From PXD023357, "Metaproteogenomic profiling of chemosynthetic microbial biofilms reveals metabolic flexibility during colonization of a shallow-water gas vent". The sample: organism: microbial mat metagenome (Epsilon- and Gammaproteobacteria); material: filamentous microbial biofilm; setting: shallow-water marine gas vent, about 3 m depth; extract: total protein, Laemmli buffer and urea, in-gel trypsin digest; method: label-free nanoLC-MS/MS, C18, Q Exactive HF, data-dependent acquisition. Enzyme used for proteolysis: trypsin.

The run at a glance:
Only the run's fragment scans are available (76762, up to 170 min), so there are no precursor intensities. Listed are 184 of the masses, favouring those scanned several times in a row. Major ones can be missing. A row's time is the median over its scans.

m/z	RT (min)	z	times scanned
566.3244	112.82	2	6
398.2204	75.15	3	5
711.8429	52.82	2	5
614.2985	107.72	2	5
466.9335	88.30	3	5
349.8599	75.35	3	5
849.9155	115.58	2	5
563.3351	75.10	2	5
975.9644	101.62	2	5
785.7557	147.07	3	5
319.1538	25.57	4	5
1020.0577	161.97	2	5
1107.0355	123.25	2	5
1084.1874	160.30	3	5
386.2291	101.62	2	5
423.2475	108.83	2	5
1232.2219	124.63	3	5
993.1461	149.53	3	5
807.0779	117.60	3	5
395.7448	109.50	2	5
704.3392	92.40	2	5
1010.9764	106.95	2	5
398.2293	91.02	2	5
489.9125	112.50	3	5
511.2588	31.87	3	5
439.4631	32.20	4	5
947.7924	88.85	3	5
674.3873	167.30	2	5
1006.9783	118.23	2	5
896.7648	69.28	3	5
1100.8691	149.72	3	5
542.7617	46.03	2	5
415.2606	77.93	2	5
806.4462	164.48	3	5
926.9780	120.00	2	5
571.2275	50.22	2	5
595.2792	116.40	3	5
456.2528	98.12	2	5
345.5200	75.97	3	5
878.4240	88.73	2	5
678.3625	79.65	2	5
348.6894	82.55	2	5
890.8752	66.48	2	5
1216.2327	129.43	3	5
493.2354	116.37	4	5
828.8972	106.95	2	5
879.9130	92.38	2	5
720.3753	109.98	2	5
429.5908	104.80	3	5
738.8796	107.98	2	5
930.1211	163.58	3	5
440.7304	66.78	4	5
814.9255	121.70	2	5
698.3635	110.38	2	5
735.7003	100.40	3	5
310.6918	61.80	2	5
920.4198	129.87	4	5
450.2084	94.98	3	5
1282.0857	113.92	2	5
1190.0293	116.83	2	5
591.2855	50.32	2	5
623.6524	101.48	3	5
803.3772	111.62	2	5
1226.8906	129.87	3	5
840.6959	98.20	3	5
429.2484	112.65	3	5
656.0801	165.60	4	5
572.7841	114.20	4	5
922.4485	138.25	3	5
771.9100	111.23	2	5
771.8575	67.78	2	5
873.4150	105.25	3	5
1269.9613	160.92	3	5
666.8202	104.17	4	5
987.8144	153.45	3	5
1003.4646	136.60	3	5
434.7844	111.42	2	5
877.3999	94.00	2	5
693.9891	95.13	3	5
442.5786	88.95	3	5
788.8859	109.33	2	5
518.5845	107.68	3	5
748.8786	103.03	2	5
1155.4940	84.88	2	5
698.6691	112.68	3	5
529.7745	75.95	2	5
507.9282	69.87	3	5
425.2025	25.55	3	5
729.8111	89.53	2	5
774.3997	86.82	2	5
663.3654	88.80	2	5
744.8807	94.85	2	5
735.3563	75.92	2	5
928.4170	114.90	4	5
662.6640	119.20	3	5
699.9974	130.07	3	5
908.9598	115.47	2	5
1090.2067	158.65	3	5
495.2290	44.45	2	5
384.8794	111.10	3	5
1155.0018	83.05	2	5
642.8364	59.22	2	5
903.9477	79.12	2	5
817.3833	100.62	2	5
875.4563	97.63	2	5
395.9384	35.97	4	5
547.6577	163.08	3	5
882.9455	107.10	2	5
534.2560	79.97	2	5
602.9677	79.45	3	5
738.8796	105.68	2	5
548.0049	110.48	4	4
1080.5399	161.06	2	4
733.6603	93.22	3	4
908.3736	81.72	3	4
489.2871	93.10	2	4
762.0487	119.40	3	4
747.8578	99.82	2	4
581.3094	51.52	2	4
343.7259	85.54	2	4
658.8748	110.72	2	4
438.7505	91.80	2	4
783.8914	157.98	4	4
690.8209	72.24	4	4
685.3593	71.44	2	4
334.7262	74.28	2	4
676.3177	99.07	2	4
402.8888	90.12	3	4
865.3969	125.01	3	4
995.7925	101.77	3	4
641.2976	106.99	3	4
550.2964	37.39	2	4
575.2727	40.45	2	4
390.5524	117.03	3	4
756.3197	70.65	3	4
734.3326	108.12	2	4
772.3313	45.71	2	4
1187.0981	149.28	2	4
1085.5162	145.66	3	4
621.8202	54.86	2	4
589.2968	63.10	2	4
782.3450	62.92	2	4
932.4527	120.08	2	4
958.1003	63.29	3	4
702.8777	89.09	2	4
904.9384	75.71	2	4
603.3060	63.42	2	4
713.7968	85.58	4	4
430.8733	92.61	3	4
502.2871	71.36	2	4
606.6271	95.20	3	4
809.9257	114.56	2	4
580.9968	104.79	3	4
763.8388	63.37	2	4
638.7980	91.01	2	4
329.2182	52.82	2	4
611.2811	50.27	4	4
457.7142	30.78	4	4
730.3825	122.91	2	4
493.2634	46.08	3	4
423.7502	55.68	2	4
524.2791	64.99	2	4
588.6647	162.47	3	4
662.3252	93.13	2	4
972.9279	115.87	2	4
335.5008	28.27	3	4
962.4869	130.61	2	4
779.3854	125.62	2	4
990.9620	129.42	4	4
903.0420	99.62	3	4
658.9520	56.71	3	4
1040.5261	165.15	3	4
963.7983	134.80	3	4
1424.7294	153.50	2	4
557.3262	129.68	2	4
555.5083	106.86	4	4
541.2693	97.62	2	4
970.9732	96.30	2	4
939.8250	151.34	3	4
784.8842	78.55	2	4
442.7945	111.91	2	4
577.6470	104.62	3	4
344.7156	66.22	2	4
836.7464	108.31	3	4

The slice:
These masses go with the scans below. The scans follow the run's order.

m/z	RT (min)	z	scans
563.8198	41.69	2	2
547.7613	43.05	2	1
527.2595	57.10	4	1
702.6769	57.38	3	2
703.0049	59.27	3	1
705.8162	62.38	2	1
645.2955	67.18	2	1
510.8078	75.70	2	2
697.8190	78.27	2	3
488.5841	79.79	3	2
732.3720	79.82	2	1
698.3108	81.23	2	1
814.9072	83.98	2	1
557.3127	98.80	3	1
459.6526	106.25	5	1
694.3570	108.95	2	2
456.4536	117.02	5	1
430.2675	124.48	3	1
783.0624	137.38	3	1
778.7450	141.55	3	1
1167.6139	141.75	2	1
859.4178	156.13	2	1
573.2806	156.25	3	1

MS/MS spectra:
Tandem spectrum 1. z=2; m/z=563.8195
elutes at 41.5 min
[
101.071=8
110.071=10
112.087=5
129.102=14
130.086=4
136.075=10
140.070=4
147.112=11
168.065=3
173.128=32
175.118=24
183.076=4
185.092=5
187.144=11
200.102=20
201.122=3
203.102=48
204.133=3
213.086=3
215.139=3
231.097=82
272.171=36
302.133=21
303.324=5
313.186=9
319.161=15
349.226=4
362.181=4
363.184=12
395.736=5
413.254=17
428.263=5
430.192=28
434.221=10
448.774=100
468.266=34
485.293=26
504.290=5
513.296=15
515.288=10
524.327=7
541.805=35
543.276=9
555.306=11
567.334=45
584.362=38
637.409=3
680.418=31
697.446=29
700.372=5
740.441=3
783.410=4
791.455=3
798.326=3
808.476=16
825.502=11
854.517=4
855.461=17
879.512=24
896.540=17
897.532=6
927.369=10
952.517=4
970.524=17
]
Annotation: y1 +R at 175.118, y2 +P at 272.171, y4 +GR at 485.293, y5 +V at 584.362, y6 +I at 697.446, y6++ at 349.226, y7 +Q at 825.502, y7++ at 413.254, y8 +A at 896.540, y8++ at 448.774, b2 +SE[Methyl] at 231.097, b3 +A at 302.133, b4 +Q at 430.192, b5 +I at 543.276, b8 +VGR at 855.461, b9 +P at 952.517, y4-NH3 at 468.266, y5-NH3 at 567.334, y6-NH3 at 680.418, y7-NH3 at 808.476, y8-NH3 at 879.512, b2-H2O at 213.086, a2 at 203.102, parent-NH3++ at 555.306, int. AQ at 200.102, int. AQI at 313.186, immonium Q at 101.071, immonium R-NH3 at 112.087
Interpretation: SE[Methyl]AQIVGRPR (likely)

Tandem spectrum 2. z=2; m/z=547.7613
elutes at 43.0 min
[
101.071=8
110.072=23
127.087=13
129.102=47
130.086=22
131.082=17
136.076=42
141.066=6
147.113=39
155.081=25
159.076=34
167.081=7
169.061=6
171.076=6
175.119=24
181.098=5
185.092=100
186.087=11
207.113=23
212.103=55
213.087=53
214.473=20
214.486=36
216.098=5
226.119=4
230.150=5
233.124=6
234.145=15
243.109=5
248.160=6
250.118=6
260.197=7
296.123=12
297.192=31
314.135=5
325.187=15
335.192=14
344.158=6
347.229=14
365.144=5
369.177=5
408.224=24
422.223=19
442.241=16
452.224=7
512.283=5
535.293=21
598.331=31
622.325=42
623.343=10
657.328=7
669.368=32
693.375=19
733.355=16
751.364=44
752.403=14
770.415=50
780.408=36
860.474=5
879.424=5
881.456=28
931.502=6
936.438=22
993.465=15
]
Annotation: y1 +K at 147.113, y2 +I at 260.197, y3 +S at 347.229, y5 +GM at 535.293, y6 +S at 622.325, y7 +E at 751.364, y8 +Q at 879.424, y9 +G at 936.438, y10 +G at 993.465, b2 +TG at 159.076, b3 +G at 216.098, b4 +Q at 344.158, y1-H2O at 129.102, y1-NH3 at 130.086, y7-H2O at 733.355, b2-H2O at 141.066, a2 at 131.082, int. GGQ at 243.109, immonium Q at 101.071
Interpretation: TGGQESGMSIK (near certain)

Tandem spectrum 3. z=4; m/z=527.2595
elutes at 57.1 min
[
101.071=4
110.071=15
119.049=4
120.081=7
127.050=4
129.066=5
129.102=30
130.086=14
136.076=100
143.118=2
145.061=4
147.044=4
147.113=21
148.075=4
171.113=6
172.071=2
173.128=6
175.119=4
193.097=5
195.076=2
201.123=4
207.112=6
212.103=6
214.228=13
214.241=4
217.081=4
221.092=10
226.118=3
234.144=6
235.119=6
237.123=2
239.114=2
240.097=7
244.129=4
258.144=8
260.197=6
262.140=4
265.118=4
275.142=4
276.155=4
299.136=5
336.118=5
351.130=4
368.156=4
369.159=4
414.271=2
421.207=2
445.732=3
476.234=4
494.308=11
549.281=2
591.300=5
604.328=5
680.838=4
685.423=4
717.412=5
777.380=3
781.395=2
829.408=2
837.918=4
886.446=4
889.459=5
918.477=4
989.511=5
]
Annotation: y1 +K at 147.113, y2 +I at 260.197, y4 +PH at 494.308, y8 at 918.477, y9 +A at 989.511, y12++ +HAY at 680.838, y15++ +NSL at 837.918, y16++ +P at 886.446, y16+++ at 591.300, b2 +YG at 221.092, y1-H2O at 129.102, y1-NH3 at 130.086, y15-NH3++ at 829.408, a2 at 193.097, int. AG-CO at 101.071, int. AG at 129.066, int. GN at 172.071, int. SL-CO at 173.128, int. SL at 201.123, int. NP at 212.103, int. HP at 235.119, int. TH at 239.114, int. PNS at 299.136, int. ETH at 368.156, int. PNSLH at 549.281, immonium H at 110.071, immonium Y at 136.076
Interpretation: YGNPNSLHAYAGETHPHIK (near certain)

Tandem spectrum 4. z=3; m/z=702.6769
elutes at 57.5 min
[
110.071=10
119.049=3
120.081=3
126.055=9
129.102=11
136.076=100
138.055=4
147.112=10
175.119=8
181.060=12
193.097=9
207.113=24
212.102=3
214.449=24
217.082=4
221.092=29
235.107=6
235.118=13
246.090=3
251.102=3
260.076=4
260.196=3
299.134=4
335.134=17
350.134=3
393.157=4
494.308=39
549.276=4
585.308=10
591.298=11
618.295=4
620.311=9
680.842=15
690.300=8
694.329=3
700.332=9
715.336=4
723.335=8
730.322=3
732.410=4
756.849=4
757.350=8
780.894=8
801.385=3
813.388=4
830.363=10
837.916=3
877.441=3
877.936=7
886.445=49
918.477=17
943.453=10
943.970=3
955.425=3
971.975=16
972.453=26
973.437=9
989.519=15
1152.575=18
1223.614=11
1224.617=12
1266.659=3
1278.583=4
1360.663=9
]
The same neutral mass as scan 3, in a different charge state and at about the same time. Recurring here: scan 3's y2, y4, y8, y9, y12++, y15++, y16++ and y16+++.
Annotation: y1 +K at 147.112, y2 +I at 260.196, y4 +PH at 494.308, y6 +TH at 732.410, y8 +GE at 918.477, y9 +A at 989.519, y10 +Y at 1152.575, y11 +A at 1223.614, y12 +H at 1360.663, y12++ at 680.842, y14++ +SL at 780.894, y15++ +N at 837.916, y16++ +P at 886.445, y16+++ at 591.298, y18++ +GN at 971.975, b2 +YG at 221.092, b3 +N at 335.134, y1-H2O at 129.102, y16-H2O++ at 877.441, y16-NH3++ at 877.936, a2 at 193.097, int. AY-CO at 207.113, int. NP at 212.102, int. AY at 235.107, int. HP at 235.118, int. PNS at 299.134, int. PNSLH at 549.276, int. PNSLHA at 620.311, immonium H at 110.071, immonium Y at 136.076, y11 isotope at 1224.617
Interpretation: YGNPNSLHAYAGETHPHIK (near certain)

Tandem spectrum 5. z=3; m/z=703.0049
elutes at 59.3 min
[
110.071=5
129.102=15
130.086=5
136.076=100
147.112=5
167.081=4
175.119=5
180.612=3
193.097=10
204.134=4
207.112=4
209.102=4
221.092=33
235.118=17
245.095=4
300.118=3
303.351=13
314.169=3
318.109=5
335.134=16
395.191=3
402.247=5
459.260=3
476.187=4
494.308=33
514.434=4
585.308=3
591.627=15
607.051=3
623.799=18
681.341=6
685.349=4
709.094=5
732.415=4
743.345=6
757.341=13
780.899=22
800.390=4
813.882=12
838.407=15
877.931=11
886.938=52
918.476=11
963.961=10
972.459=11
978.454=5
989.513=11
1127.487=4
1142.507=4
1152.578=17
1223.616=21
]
Against scan 3, the neutral mass is about 0.98 Da heavier. Recurring here: that scan's b2, y1, y4, y8 and y9. Moved by the same mass, divided by the ion's charge: that scan's y15++ to 838.407, y16++ to 886.938, y16+++ to 591.627.
Annotation: y1 +K at 147.112, y4 +PHI at 494.308, y6 +TH at 732.415, y8 +GE at 918.476, y9 +A at 989.513, y10 +Y at 1152.578, y11 +A at 1223.616, y14++ +SLH at 780.899, y15++ +N[Deamidated] at 838.407, y16++ +P at 886.938, y16+++ at 591.627, b2 +YG at 221.092, b3 +N at 335.134, y1-H2O at 129.102, y1-NH3 at 130.086, y16-H2O++ at 877.931, y18-NH3++ at 963.961, b3-NH3 at 318.109, a2 at 193.097, int. HA at 209.102, int. HP at 235.118, int. PN[Deamidated]S at 300.118, immonium H at 110.071, immonium Y at 136.076
Interpretation: YGNPN[Deamidated]SLHAYAGETHPHIK (near certain)

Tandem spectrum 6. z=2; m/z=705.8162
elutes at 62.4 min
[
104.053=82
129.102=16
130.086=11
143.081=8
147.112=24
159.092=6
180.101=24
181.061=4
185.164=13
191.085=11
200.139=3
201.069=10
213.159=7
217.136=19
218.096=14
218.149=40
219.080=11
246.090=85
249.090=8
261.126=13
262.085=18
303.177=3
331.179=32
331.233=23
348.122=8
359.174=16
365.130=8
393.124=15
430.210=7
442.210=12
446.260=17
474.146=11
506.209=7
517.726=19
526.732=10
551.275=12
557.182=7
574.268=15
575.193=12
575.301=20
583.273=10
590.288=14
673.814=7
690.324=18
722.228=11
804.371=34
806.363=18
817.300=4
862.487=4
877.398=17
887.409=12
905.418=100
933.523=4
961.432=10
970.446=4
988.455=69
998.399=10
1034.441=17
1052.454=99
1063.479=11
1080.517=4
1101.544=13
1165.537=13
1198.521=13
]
Annotation: y1 +K at 147.112, y2 +A at 218.149, y3 +I at 331.233, y4 +D at 446.260, y5 +E at 575.301, y6 +D at 690.324, y7 +N at 804.371, y8 +T at 905.418, y9 +M[Oxidation] at 1052.454, y9++ at 526.732, y10 +I at 1165.537, y10++ at 583.273, b3 +GGM at 246.090, b4 +I at 359.174, b5 +M[Oxidation] at 506.209, y1-H2O at 129.102, y1-NH3 at 130.086, y2-H2O at 200.139, y8-H2O at 887.409, y9-CH4SO at 988.455, y9-H2O at 1034.441, y9-H2O++ at 517.726, y10-CH4SO at 1101.544, y10-CH4SO++ at 551.275, y10-H2O++ at 574.268, b5-CH4SO at 442.210, a3 at 218.096, a4 at 331.179, parent-CH4SO++ at 673.814, int. M[Oxidation]T at 249.090, int. IM[Oxidation] at 261.126, int. NDED at 474.146, immonium M at 104.053
Interpretation: GGMIM[Oxidation]TNDEDIAK (near certain)

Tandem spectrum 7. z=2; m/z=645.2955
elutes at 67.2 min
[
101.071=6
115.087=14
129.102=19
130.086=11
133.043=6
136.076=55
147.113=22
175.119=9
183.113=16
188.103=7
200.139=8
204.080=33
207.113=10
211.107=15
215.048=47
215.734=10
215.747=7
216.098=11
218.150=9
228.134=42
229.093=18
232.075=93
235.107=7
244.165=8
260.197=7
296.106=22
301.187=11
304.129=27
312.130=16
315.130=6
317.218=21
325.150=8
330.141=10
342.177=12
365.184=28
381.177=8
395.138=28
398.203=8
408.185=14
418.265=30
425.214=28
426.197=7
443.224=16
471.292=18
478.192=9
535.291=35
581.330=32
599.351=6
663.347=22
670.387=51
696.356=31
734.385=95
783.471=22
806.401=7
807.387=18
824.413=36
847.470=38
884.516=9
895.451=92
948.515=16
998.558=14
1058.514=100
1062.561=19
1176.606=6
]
Annotation: y1 +K at 147.113, y2 +L at 260.197, y3 +G at 317.218, y4 +T at 418.265, y5 +Y at 581.330, y6 +D at 696.356, y7 +Q at 824.413, y8 +A at 895.451, y9 +Y at 1058.514, b2 +AC[Carbamidomethyl] at 232.075, b3 +Y at 395.138, y1-H2O at 129.102, y1-NH3 at 130.086, y7-H2O at 806.401, y7-NH3 at 807.387, a2 at 204.080, int. YA-CO at 207.113, int. YA at 235.107, int. AQD at 315.130, int. YAQD at 478.192, immonium Q at 101.071, immonium C(cam) at 133.043, immonium Y at 136.076
Interpretation: AC[Carbamidomethyl]YAQDYTGLK (near certain)
Likely co-fragmented peptide: INNTIAQGIM[Oxidation]AK/2 at m/z 645.35, with y2 at 218.150, b2 at 228.134, b3 at 342.177, y3 at 365.184, b4 at 443.224, y5 at 535.291, y6 at 663.347, y7 at 734.385, y8 at 847.470, y9 at 948.515, y10 at 1062.561, y11 at 1176.606

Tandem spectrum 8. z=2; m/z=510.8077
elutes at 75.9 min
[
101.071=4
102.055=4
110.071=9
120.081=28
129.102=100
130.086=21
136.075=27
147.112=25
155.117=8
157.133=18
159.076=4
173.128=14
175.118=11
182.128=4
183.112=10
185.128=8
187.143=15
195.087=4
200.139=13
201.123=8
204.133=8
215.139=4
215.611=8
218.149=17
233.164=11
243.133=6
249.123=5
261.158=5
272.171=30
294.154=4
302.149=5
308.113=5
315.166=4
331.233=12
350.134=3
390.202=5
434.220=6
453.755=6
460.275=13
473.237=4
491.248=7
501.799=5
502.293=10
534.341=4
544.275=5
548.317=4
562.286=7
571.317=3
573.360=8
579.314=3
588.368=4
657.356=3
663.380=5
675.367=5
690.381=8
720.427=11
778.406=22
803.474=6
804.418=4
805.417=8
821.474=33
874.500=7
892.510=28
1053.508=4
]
Annotation: y1 +K at 147.112, y2 +A at 218.149, y3 +L at 331.233, y4 +E at 460.275, y5 +I at 573.360, y6 +F at 720.427, y7 +T at 821.474, y8 +A at 892.510, b2 +KA at 200.139, b6 at 690.381, b8 +LA at 874.500, y1-H2O at 129.102, y1-NH3 at 130.086, y2-NH3 at 201.123, b2-H2O at 182.128, b2-NH3 at 183.112, b5-H2O++ at 272.171, parent-H2O++ at 501.799, parent-NH3++ at 502.293, int. LA-CO at 157.133, int. LA at 185.128, int. IE-CO at 215.139, int. FI-CO at 233.164, int. IE at 243.133, int. TF at 249.123, int. FI at 261.158, int. FIE at 390.202, int. TFIE at 491.248, immonium E at 102.055, immonium F at 120.081
Interpretation: KATFIELAK (near certain)

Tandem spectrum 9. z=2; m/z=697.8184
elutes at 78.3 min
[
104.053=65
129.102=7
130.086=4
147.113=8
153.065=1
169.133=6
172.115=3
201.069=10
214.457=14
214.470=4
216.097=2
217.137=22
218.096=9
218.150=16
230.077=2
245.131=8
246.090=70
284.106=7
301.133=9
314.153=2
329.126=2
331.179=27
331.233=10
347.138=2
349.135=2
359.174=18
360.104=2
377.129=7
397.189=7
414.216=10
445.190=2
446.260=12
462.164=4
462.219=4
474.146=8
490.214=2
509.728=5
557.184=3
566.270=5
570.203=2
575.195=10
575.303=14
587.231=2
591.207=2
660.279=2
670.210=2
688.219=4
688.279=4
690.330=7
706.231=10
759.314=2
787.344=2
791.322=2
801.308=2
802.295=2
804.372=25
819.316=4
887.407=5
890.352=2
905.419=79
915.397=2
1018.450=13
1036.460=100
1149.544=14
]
Relative to scan 6, the neutral mass is about 16.00 Da lighter. Recurring here: that scan's y1, y2, y3, y4, y5, y6, y7 and y8. Moved by the same mass: that scan's b5 to 490.214, y9 to 1036.460, y10 to 1149.544.
Annotation: y1 +K at 147.113, y2 +A at 218.150, y3 +I at 331.233, y4 +D at 446.260, y5 +E at 575.303, y6 +D at 690.330, y7 +N at 804.372, y8 +T at 905.419, y9 +M at 1036.460, y10 +I at 1149.544, b3 +GGM at 246.090, b4 +I at 359.174, b5 +M at 490.214, y1-H2O at 129.102, y1-NH3 at 130.086, y7-NH3 at 787.344, y8-H2O at 887.407, y9-H2O at 1018.450, y9-H2O++ at 509.728, y10-H2O++ at 566.270, b7-NH3 at 688.279, a3 at 218.096, a4 at 331.179, a5 at 462.219, int. TN at 216.097, int. MI-CO at 217.137, int. ND at 230.077, int. MI at 245.131, int. MTN-H2O at 329.126, int. MTN at 347.138, int. DED at 360.104, int. MTND at 462.164, int. NDED at 474.146, immonium M at 104.053
Interpretation: GGMIMTNDEDIAK (near certain)

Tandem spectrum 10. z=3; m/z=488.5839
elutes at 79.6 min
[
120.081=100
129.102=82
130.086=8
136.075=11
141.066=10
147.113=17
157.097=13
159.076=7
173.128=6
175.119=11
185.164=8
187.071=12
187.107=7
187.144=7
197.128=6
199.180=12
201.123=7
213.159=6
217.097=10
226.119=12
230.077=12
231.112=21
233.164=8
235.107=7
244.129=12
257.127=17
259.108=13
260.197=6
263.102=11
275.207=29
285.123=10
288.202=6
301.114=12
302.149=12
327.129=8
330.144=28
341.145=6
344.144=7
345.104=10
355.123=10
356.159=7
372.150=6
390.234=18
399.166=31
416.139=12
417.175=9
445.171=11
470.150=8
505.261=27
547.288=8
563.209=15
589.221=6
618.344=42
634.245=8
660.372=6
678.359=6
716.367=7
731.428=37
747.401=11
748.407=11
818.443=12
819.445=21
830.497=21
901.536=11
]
Annotation: y1 +K at 147.113, y2 +K at 275.207, y3 +D at 390.234, y4 +D at 505.261, y5 +I at 618.344, y6 +I at 731.428, y7 +V at 830.497, y8 +A at 901.536, b2 +FD at 263.102, b5 +DNA at 563.209, b6 +A at 634.245, y1-H2O at 129.102, y1-NH3 at 130.086, y3-NH3++ at 187.107, y4-H2O++ at 244.129, a2 at 235.107, int. DNA at 301.114, int. IDD at 344.144, int. DDN at 345.104, int. DNAA at 372.150, int. DDNA at 416.139, immonium F at 120.081
Interpretation: FDDNAAVIIDDKK (near certain)

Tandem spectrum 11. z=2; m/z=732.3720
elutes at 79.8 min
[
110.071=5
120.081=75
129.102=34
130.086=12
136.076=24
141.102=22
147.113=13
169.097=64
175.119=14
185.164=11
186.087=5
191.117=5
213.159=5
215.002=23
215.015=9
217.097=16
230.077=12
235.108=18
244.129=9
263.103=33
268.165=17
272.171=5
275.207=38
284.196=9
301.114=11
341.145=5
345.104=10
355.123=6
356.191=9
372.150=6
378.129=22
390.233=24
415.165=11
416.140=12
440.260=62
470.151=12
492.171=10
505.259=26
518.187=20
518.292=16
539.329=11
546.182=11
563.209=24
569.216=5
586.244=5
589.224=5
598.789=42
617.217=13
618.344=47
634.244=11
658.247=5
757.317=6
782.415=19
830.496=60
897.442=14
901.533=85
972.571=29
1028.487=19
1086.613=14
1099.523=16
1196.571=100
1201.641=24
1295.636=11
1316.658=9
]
Same neutral mass as scan 10, in a different charge state and at about the same time. The peaks in common include that scan's b6, y1, y2, y3, y4, y5, y7 and y8.
Annotation: y1 +K at 147.113, y2 +K at 275.207, y3 +D at 390.233, y4 +D at 505.259, y5 +I at 618.344, y7 +VI at 830.496, y8 +A at 901.533, y9 +A at 972.571, y10 +N at 1086.613, y11 +D at 1201.641, y12 +D at 1316.658, b2 +FD at 263.103, b3 +D at 378.129, b4 +N at 492.171, b5 +A at 563.209, b6 +A at 634.244, y1-H2O at 129.102, y1-NH3 at 130.086, b5-NH3 at 546.182, b6-NH3 at 617.217, a2 at 235.108, int. VI-CO at 185.164, int. NA at 186.087, int. VI at 213.159, int. DN at 230.077, int. DK at 244.129, int. AVI at 284.196, int. DNA at 301.114, int. DDN at 345.104, int. NAAV at 356.191, int. DNAA at 372.150, int. DDNA at 416.140, immonium F at 120.081
Interpretation: FDDNAAVIIDDKK (near certain)

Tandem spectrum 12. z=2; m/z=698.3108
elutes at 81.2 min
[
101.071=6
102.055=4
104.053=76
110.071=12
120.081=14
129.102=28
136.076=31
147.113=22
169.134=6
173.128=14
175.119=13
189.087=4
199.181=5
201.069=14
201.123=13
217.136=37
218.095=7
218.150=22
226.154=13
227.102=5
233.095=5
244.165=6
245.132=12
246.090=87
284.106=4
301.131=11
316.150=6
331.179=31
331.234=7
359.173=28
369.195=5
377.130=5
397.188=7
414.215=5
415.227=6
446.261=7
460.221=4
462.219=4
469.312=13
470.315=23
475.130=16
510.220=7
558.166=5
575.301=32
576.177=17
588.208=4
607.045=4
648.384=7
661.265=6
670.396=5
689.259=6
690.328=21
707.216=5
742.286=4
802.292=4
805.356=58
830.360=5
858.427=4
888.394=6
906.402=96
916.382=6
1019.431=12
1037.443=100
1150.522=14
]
Against scan 9, this peptide measures about 0.98 Da heavier. Recurring here: that scan's b3, b4, y1, y2, y3, y4, y5 and y6. Moved by the same mass: scan 9's y7 to 805.356, y8 to 906.402, y9 to 1037.443, y10 to 1150.522.
Annotation: y1 +K at 147.113, y2 +A at 218.150, y3 +I at 331.234, y4 +D at 446.261, y5 +E at 575.301, y6 +D at 690.328, y7 +N[Deamidated] at 805.356, y8 +T at 906.402, y9 +M at 1037.443, y10 +I at 1150.522, b3 +GGM at 246.090, b4 +I at 359.173, y1-H2O at 129.102, y2-NH3 at 201.123, y8-H2O at 888.394, y9-H2O at 1019.431, y9-H2O++ at 510.220, b7-NH3 at 689.259, a3 at 218.095, a4 at 331.179, int. MI-CO at 217.136, int. MT at 233.095, int. MI at 245.132, int. N[Deamidated]DED at 475.130, immonium E at 102.055, immonium M at 104.053
Interpretation: GGMIMTN[Deamidated]DEDIAK (near certain)

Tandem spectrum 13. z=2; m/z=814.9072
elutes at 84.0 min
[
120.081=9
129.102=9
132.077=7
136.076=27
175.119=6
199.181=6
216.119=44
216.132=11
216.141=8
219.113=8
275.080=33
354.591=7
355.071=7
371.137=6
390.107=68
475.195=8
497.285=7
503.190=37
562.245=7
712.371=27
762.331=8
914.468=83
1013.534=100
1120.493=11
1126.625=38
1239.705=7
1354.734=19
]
Annotation: y1 +R at 175.119, y5 at 497.285, y8 +GGT at 712.371, y10 +TT at 914.468, y11 +V at 1013.534, y12 +I at 1126.625, y13 +L at 1239.705, y14 +D at 1354.734, b2 +NC[Carbamidomethyl] at 275.080, b3 +D at 390.107, b4 +L at 503.190, a4 at 475.195
Interpretation: NC[Carbamidomethyl]DLIVTTGGTGPAPR (near certain)

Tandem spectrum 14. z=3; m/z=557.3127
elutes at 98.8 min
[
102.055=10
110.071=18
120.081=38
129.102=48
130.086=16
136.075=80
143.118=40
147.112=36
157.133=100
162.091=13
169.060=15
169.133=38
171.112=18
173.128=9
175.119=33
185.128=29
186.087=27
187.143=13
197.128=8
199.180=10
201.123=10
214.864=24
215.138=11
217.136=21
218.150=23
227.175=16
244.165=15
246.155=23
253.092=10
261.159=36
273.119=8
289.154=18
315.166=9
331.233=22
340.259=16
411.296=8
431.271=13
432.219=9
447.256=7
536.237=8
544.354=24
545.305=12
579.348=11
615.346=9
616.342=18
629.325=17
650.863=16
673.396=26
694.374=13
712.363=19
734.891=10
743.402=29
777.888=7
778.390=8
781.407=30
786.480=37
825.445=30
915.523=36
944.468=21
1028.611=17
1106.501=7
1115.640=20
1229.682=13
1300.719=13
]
Annotation: no assignments
Interpretation: no reliable match

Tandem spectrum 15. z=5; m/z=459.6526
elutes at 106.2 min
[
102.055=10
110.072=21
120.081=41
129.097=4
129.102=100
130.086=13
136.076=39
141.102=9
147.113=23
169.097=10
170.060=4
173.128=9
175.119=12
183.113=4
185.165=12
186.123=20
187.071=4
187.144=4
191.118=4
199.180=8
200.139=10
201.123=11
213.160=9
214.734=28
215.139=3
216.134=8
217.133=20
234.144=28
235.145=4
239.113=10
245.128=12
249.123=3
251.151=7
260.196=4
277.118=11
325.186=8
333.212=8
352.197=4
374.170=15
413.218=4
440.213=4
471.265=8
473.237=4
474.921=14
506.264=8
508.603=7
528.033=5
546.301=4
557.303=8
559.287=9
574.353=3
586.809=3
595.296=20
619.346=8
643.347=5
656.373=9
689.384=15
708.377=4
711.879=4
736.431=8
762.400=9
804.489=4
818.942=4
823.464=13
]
Annotation: y1 +K at 147.113, y2 +S at 234.144, y3 +V at 333.212, y5 +QI at 574.353, y6 +D at 689.384, y10++ at 586.809, y11++ +L at 643.347, y12++ +H at 711.879, y12+++ at 474.921, y13++ +T at 762.400, y13+++ at 508.603, y14++ +L at 818.942, y14+++ at 546.301, b2 +GK at 186.123, b5 +PFE at 559.287, y1-H2O at 129.102, y1-NH3 at 130.086, y2-H2O at 216.134, y4-NH3++ at 215.139, b2-NH3 at 169.097, b4-NH3 at 413.218, int. LTH at 352.197, int. PFE at 374.170, int. PFEV at 473.237, immonium E at 102.055, immonium H at 110.072, immonium F at 120.081
Interpretation: GKPFEVLTHLAM[Oxidation]HKDQIVSK (near certain)

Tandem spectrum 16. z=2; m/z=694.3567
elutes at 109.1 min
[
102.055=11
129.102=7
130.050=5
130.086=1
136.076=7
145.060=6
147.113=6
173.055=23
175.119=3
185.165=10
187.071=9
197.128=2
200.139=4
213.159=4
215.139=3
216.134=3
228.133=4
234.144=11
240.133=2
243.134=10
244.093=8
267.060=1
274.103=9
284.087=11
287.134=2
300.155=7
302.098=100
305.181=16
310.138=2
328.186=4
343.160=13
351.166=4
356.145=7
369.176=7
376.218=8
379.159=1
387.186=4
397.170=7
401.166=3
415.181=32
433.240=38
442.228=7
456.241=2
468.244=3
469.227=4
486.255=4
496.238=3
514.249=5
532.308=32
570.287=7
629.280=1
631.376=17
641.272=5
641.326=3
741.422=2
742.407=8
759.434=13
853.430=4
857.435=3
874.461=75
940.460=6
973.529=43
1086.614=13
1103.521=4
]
Annotation: y1 +K at 147.113, y2 +S at 234.144, y3 +A at 305.181, y4 +A at 376.218, y5 +G at 433.240, y6 +V at 532.308, y7 +V at 631.376, y8 +Q at 759.434, y9 +D at 874.461, y10 +V at 973.529, y11 +L at 1086.614, b2 +DG at 173.055, b3 +E at 302.098, b4 +L at 415.181, b5 +V at 514.249, b6 +D at 629.280, y1-H2O at 129.102, y1-NH3 at 130.086, y2-H2O at 216.134, y8-H2O at 741.422, y8-NH3 at 742.407, y9-NH3 at 857.435, b3-H2O at 284.087, b4-H2O at 397.170, b5-H2O at 496.238, a2 at 145.060, a3 at 274.103, a4 at 387.186, a5 at 486.255, int. LV-CO at 185.165, int. GE at 187.071, int. QV-CO at 200.139, int. LV at 213.159, int. EL-CO at 215.139, int. QV at 228.133, int. EL at 243.134, int. DQ at 244.093, int. GAAS at 287.134, int. GEL at 300.155, int. LVD at 328.186, int. VDQ at 343.160, int. VDQV at 442.228, int. LVDQ at 456.241, immonium E at 102.055
Interpretation: DGELVDQVVGAASK (near certain)

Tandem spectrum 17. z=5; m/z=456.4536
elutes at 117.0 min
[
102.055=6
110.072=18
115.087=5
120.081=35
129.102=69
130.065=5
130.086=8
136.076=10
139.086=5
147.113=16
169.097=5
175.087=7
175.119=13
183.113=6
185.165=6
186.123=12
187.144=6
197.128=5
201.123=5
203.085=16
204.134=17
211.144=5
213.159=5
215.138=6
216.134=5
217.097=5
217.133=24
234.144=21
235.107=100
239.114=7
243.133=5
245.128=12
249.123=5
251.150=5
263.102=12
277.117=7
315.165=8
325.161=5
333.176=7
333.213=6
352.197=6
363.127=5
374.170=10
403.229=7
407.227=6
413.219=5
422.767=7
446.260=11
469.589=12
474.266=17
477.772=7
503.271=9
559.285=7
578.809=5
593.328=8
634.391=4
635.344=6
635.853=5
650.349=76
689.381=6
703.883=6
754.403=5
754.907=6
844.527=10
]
Relative to scan 15, this peptide measures about 15.99 Da lighter. Shared peaks include scan 15's b2, b5, y1, y2, y3 and y6. Moved by the same mass, divided by the ion's charge: scan 15's y10++ to 578.809, y12++ to 703.883, y12+++ to 469.589, y13++ to 754.403, y13+++ to 503.271.
Annotation: y1 +K at 147.113, y2 +S at 234.144, y3 +V at 333.213, y6 +DQI at 689.381, y8++ +HK at 477.772, y10++ +AM at 578.809, y12++ +HL at 703.883, y12+++ at 469.589, y13++ +T at 754.403, y13+++ at 503.271, b2 +GK at 186.123, b5 +PFE at 559.285, y1-H2O at 129.102, y1-NH3 at 130.086, y2-H2O at 216.134, y4-NH3++ at 215.138, b2-NH3 at 169.097, b4-NH3 at 413.219, int. LTH at 352.197, int. PFE at 374.170, immonium E at 102.055, immonium H at 110.072, immonium F at 120.081, y13++ isotope at 754.907
Interpretation: GKPFEVLTHLAMHKDQIVSK (near certain)

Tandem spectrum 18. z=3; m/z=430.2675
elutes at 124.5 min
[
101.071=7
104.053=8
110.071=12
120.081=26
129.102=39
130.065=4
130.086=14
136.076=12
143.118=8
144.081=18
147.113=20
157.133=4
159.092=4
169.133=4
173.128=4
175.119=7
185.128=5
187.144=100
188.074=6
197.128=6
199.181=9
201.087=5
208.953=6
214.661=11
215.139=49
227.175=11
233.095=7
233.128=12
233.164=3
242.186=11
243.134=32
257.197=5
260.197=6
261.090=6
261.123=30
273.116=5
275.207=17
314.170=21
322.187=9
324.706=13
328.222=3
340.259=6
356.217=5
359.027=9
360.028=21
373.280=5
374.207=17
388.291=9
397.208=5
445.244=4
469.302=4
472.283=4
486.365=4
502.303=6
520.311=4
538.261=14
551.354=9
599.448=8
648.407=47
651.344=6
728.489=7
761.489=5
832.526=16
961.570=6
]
Annotation: y1 +K at 147.113, y2 +K at 275.207, y3 +I at 388.291, y4 +Y at 551.354, y5 +P at 648.407, y5++ at 324.706, y6 +L at 761.489, y7 +A at 832.526, y8 +E at 961.570, b2 +TL at 215.139, b3 +L at 328.222, y1-H2O at 129.102, y1-NH3 at 130.086, y2-H2O at 257.197, y8-H2O++ at 472.283, b2-H2O at 197.128, a2 at 187.144, int. AL-CO at 157.133, int. AL at 185.128, int. LL-CO at 199.181, int. EA at 201.087, int. LL at 227.175, int. PY-CO at 233.128, int. IK at 242.186, int. LE at 243.134, int. PY at 261.123, int. LEA at 314.170, int. LLE at 356.217, int. LPY at 374.207, int. ALPY at 445.244, int. PYIK at 502.303, immonium Y at 136.076
Interpretation: TLLEALPYIKK (near certain)

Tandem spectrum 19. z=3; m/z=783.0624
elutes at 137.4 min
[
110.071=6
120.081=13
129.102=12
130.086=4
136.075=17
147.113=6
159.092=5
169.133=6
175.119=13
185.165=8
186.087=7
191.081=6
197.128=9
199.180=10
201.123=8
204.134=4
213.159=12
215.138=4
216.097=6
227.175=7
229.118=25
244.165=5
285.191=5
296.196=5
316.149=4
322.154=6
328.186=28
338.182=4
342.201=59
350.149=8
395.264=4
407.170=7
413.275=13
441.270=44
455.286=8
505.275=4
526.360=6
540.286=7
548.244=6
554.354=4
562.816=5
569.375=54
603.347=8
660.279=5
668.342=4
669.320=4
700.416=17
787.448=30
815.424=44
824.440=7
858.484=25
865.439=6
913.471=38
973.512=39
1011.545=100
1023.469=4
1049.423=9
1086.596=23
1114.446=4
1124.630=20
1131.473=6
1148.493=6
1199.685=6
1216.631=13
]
Annotation: no assignments
Interpretation: no peptide assigned

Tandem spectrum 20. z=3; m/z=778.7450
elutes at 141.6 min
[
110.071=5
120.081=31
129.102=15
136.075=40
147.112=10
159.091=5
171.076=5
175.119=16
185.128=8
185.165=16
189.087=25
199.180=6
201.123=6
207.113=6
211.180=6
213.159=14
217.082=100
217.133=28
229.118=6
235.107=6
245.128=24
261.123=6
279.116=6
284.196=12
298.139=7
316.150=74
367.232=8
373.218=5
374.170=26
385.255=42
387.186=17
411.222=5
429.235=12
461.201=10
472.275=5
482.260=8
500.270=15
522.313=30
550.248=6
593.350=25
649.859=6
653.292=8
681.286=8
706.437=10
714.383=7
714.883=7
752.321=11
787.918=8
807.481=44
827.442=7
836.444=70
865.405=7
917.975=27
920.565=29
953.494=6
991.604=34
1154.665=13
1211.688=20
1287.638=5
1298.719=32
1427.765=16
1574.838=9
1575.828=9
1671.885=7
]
Annotation: y1 +R at 175.119, y3 +PL at 385.255, y4 +H at 522.313, y5 +A at 593.350, y6 +L at 706.437, y7 +T at 807.481, y8 +I at 920.565, y9 +A at 991.604, y10 +Y at 1154.665, y11 +G at 1211.688, y12 +S at 1298.719, y12++ at 649.859, y13 +E at 1427.765, y13++ at 714.383, y14 +F at 1574.838, y14++ at 787.918, y15 +P at 1671.885, y15++ at 836.444, y16++ +Y at 917.975, y17++ +A at 953.494, b2 +SE at 217.082, b3 +V at 316.150, b4 +I at 429.235, b5 +A at 500.270, y15-H2O++ at 827.442, b3-H2O at 298.139, b4-H2O at 411.222, b5-H2O at 482.260, a2 at 189.087, a5 at 472.275, int. IA at 185.128, int. VI-CO at 185.165, int. EV-CO at 201.123, int. AY-CO at 207.113, int. VI at 213.159, int. PF-CO at 217.133, int. EV at 229.118, int. AY at 235.107, int. PF at 245.128, int. YP at 261.123, int. VIA at 284.196, int. PFE at 374.170, int. PFES at 461.201, int. PFESGY at 681.286, immonium H at 110.071, immonium F at 120.081, immonium Y at 136.075, y13++ isotope at 714.883, y14 isotope at 1575.828
Interpretation: SEVIAYPFESGYAITLAHPLR (near certain)

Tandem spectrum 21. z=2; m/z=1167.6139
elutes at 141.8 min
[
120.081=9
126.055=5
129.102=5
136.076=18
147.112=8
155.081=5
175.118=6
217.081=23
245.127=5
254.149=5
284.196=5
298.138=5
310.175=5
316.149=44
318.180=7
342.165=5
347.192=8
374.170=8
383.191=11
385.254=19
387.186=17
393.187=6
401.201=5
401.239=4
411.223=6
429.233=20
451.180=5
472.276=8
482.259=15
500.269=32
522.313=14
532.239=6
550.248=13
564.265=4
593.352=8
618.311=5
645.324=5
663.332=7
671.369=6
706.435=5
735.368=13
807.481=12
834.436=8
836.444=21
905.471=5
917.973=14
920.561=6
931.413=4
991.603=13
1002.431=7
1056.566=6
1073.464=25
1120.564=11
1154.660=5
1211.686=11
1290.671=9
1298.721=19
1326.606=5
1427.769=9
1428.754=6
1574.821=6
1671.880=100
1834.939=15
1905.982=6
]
Same neutral mass as scan 20, in a different charge state and at about the same time. Recurring here: scan 20's y10, y11, y12, y13, y14, y15, y15++ and y16++.
Annotation: y1 +R at 175.118, y3 +PL at 385.254, y4 +H at 522.313, y5 +A at 593.352, y6 +L at 706.435, y7 +T at 807.481, y8 +I at 920.561, y9 +A at 991.603, y10 +Y at 1154.660, y11 +G at 1211.686, y12 +S at 1298.721, y13 +E at 1427.769, y14 +F at 1574.821, y15 +P at 1671.880, y15++ at 836.444, y16 +Y at 1834.939, y16++ at 917.973, y17 +A at 1905.982, b2 +SE at 217.081, b3 +V at 316.149, b4 +I at 429.233, b5 +A at 500.269, b6 +Y at 663.332, b3-H2O at 298.138, b4-H2O at 411.223, b5-H2O at 482.259, b6-H2O at 645.324, a4 at 401.239, a5 at 472.276, int. PF at 245.127, int. VIA at 284.196, int. PFE at 374.170, immonium F at 120.081, immonium Y at 136.076
Interpretation: SEVIAYPFESGYAITLAHPLR (near certain)

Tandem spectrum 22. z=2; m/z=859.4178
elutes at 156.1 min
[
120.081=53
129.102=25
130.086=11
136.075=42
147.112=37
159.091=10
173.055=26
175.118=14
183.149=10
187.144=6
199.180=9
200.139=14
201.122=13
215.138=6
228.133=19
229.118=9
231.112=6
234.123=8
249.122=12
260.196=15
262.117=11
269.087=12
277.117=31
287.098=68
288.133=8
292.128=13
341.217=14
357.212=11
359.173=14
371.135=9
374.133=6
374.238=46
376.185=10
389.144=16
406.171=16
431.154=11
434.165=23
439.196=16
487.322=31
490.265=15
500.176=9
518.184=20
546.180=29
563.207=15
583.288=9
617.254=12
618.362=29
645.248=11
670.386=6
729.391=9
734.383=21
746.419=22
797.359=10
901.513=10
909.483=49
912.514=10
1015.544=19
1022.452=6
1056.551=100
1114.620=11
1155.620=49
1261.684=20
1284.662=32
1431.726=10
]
Annotation: y1 +K at 147.112, y2 +L at 260.196, y3 +N at 374.238, y4 +L at 487.322, y5 +M at 618.362, y6 +Q at 746.419, y7 +Y at 909.483, y8 +F at 1056.551, y9 +V at 1155.620, y10 +E at 1284.662, y11 +F at 1431.726, b2 +DG at 173.055, b3 +N at 287.098, b4 +F at 434.165, b5 +E at 563.207, y1-H2O at 129.102, y1-NH3 at 130.086, y3-NH3 at 357.212, y6-NH3 at 729.391, b3-H2O at 269.087, b5-NH3 at 546.180, b6-NH3 at 645.248, a4 at 406.171, int. LN-CO at 200.139, int. EV-CO at 201.122, int. LN at 228.133, int. EV at 229.118, int. NF-CO at 234.123, int. FE-CO at 249.122, int. NF at 262.117, int. FE at 277.117, int. YQ at 292.128, int. LNL at 341.217, int. MLN at 359.173, int. FEV at 376.185, int. FYQ at 439.196, immonium F at 120.081, immonium Y at 136.075
Interpretation: DGNFEVFYQMLNLK (near certain)

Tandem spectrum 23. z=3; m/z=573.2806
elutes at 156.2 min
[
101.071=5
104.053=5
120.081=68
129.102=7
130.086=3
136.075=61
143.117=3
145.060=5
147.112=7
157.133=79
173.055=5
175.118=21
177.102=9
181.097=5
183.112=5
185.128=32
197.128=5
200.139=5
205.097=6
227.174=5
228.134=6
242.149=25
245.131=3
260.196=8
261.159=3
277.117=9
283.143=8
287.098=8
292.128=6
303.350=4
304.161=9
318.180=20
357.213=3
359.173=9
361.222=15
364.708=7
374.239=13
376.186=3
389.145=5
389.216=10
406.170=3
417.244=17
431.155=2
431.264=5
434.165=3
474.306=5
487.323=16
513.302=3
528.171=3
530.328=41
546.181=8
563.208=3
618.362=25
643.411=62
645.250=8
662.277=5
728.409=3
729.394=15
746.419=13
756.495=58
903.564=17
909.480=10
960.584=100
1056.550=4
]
Same neutral mass as scan 22, at another charge and at about the same time. Shared peaks include that scan's y1, y2, y3, y4, y5, y6, y7 and y8.
Annotation: y1 +K at 147.112, y2 +L at 260.196, y3 +N at 374.239, y4 +L at 487.323, y5 +M at 618.362, y6 +Q at 746.419, y7 +Y at 909.480, y8 +F at 1056.550, b2 +DG at 173.055, b3 +N at 287.098, b4 +F at 434.165, b5 +E at 563.208, b6 +V at 662.277, y1-H2O at 129.102, y1-NH3 at 130.086, y3-NH3 at 357.213, y6-NH3 at 729.394, b5-NH3 at 546.181, b6-NH3 at 645.250, a2 at 145.060, a4 at 406.170, int. MLN at 359.173, int. FEV at 376.186, immonium Q at 101.071, immonium M at 104.053, immonium F at 120.081, immonium Y at 136.075
Interpretation: DGNFEVFYQMLNLK (near certain)
Likely co-fragmented peptide: ALGFLLILER/2 at m/z 572.86, with y1 at 175.118, b2 at 185.128, b3 at 242.149, y2 at 304.161, b4 at 389.216, y3 at 417.244, y4 at 530.328, y5 at 643.411, y6 at 756.495, y7 at 903.564, y8 at 960.584

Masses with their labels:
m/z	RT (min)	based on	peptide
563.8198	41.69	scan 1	SE[Methyl]AQIVGRPR (uncertain)
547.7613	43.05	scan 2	TGGQESGMSIK
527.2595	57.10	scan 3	YGNPNSLHAYAGETHPHIK
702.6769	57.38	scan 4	YGNPNSLHAYAGETHPHIK
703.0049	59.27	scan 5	YGNPN[Deamidated]SLHAYAGETHPHIK
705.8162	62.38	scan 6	GGMIM[Oxidation]TNDEDIAK
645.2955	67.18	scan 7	AC[Carbamidomethyl]YAQDYTGLK
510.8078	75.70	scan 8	KATFIELAK
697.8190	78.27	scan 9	GGMIMTNDEDIAK
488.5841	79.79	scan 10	FDDNAAVIIDDKK
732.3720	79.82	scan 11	FDDNAAVIIDDKK
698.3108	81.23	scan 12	GGMIMTN[Deamidated]DEDIAK
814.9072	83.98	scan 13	NC[Carbamidomethyl]DLIVTTGGTGPAPR
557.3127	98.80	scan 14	no label
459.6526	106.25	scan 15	GKPFEVLTHLAM[Oxidation]HKDQIVSK
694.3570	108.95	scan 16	DGELVDQVVGAASK
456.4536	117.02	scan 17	GKPFEVLTHLAMHKDQIVSK
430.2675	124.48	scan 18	TLLEALPYIKK
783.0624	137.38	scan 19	no label
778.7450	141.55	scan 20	SEVIAYPFESGYAITLAHPLR
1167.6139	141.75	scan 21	SEVIAYPFESGYAITLAHPLR
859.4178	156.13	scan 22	DGNFEVFYQMLNLK
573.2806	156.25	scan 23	DGNFEVFYQMLNLK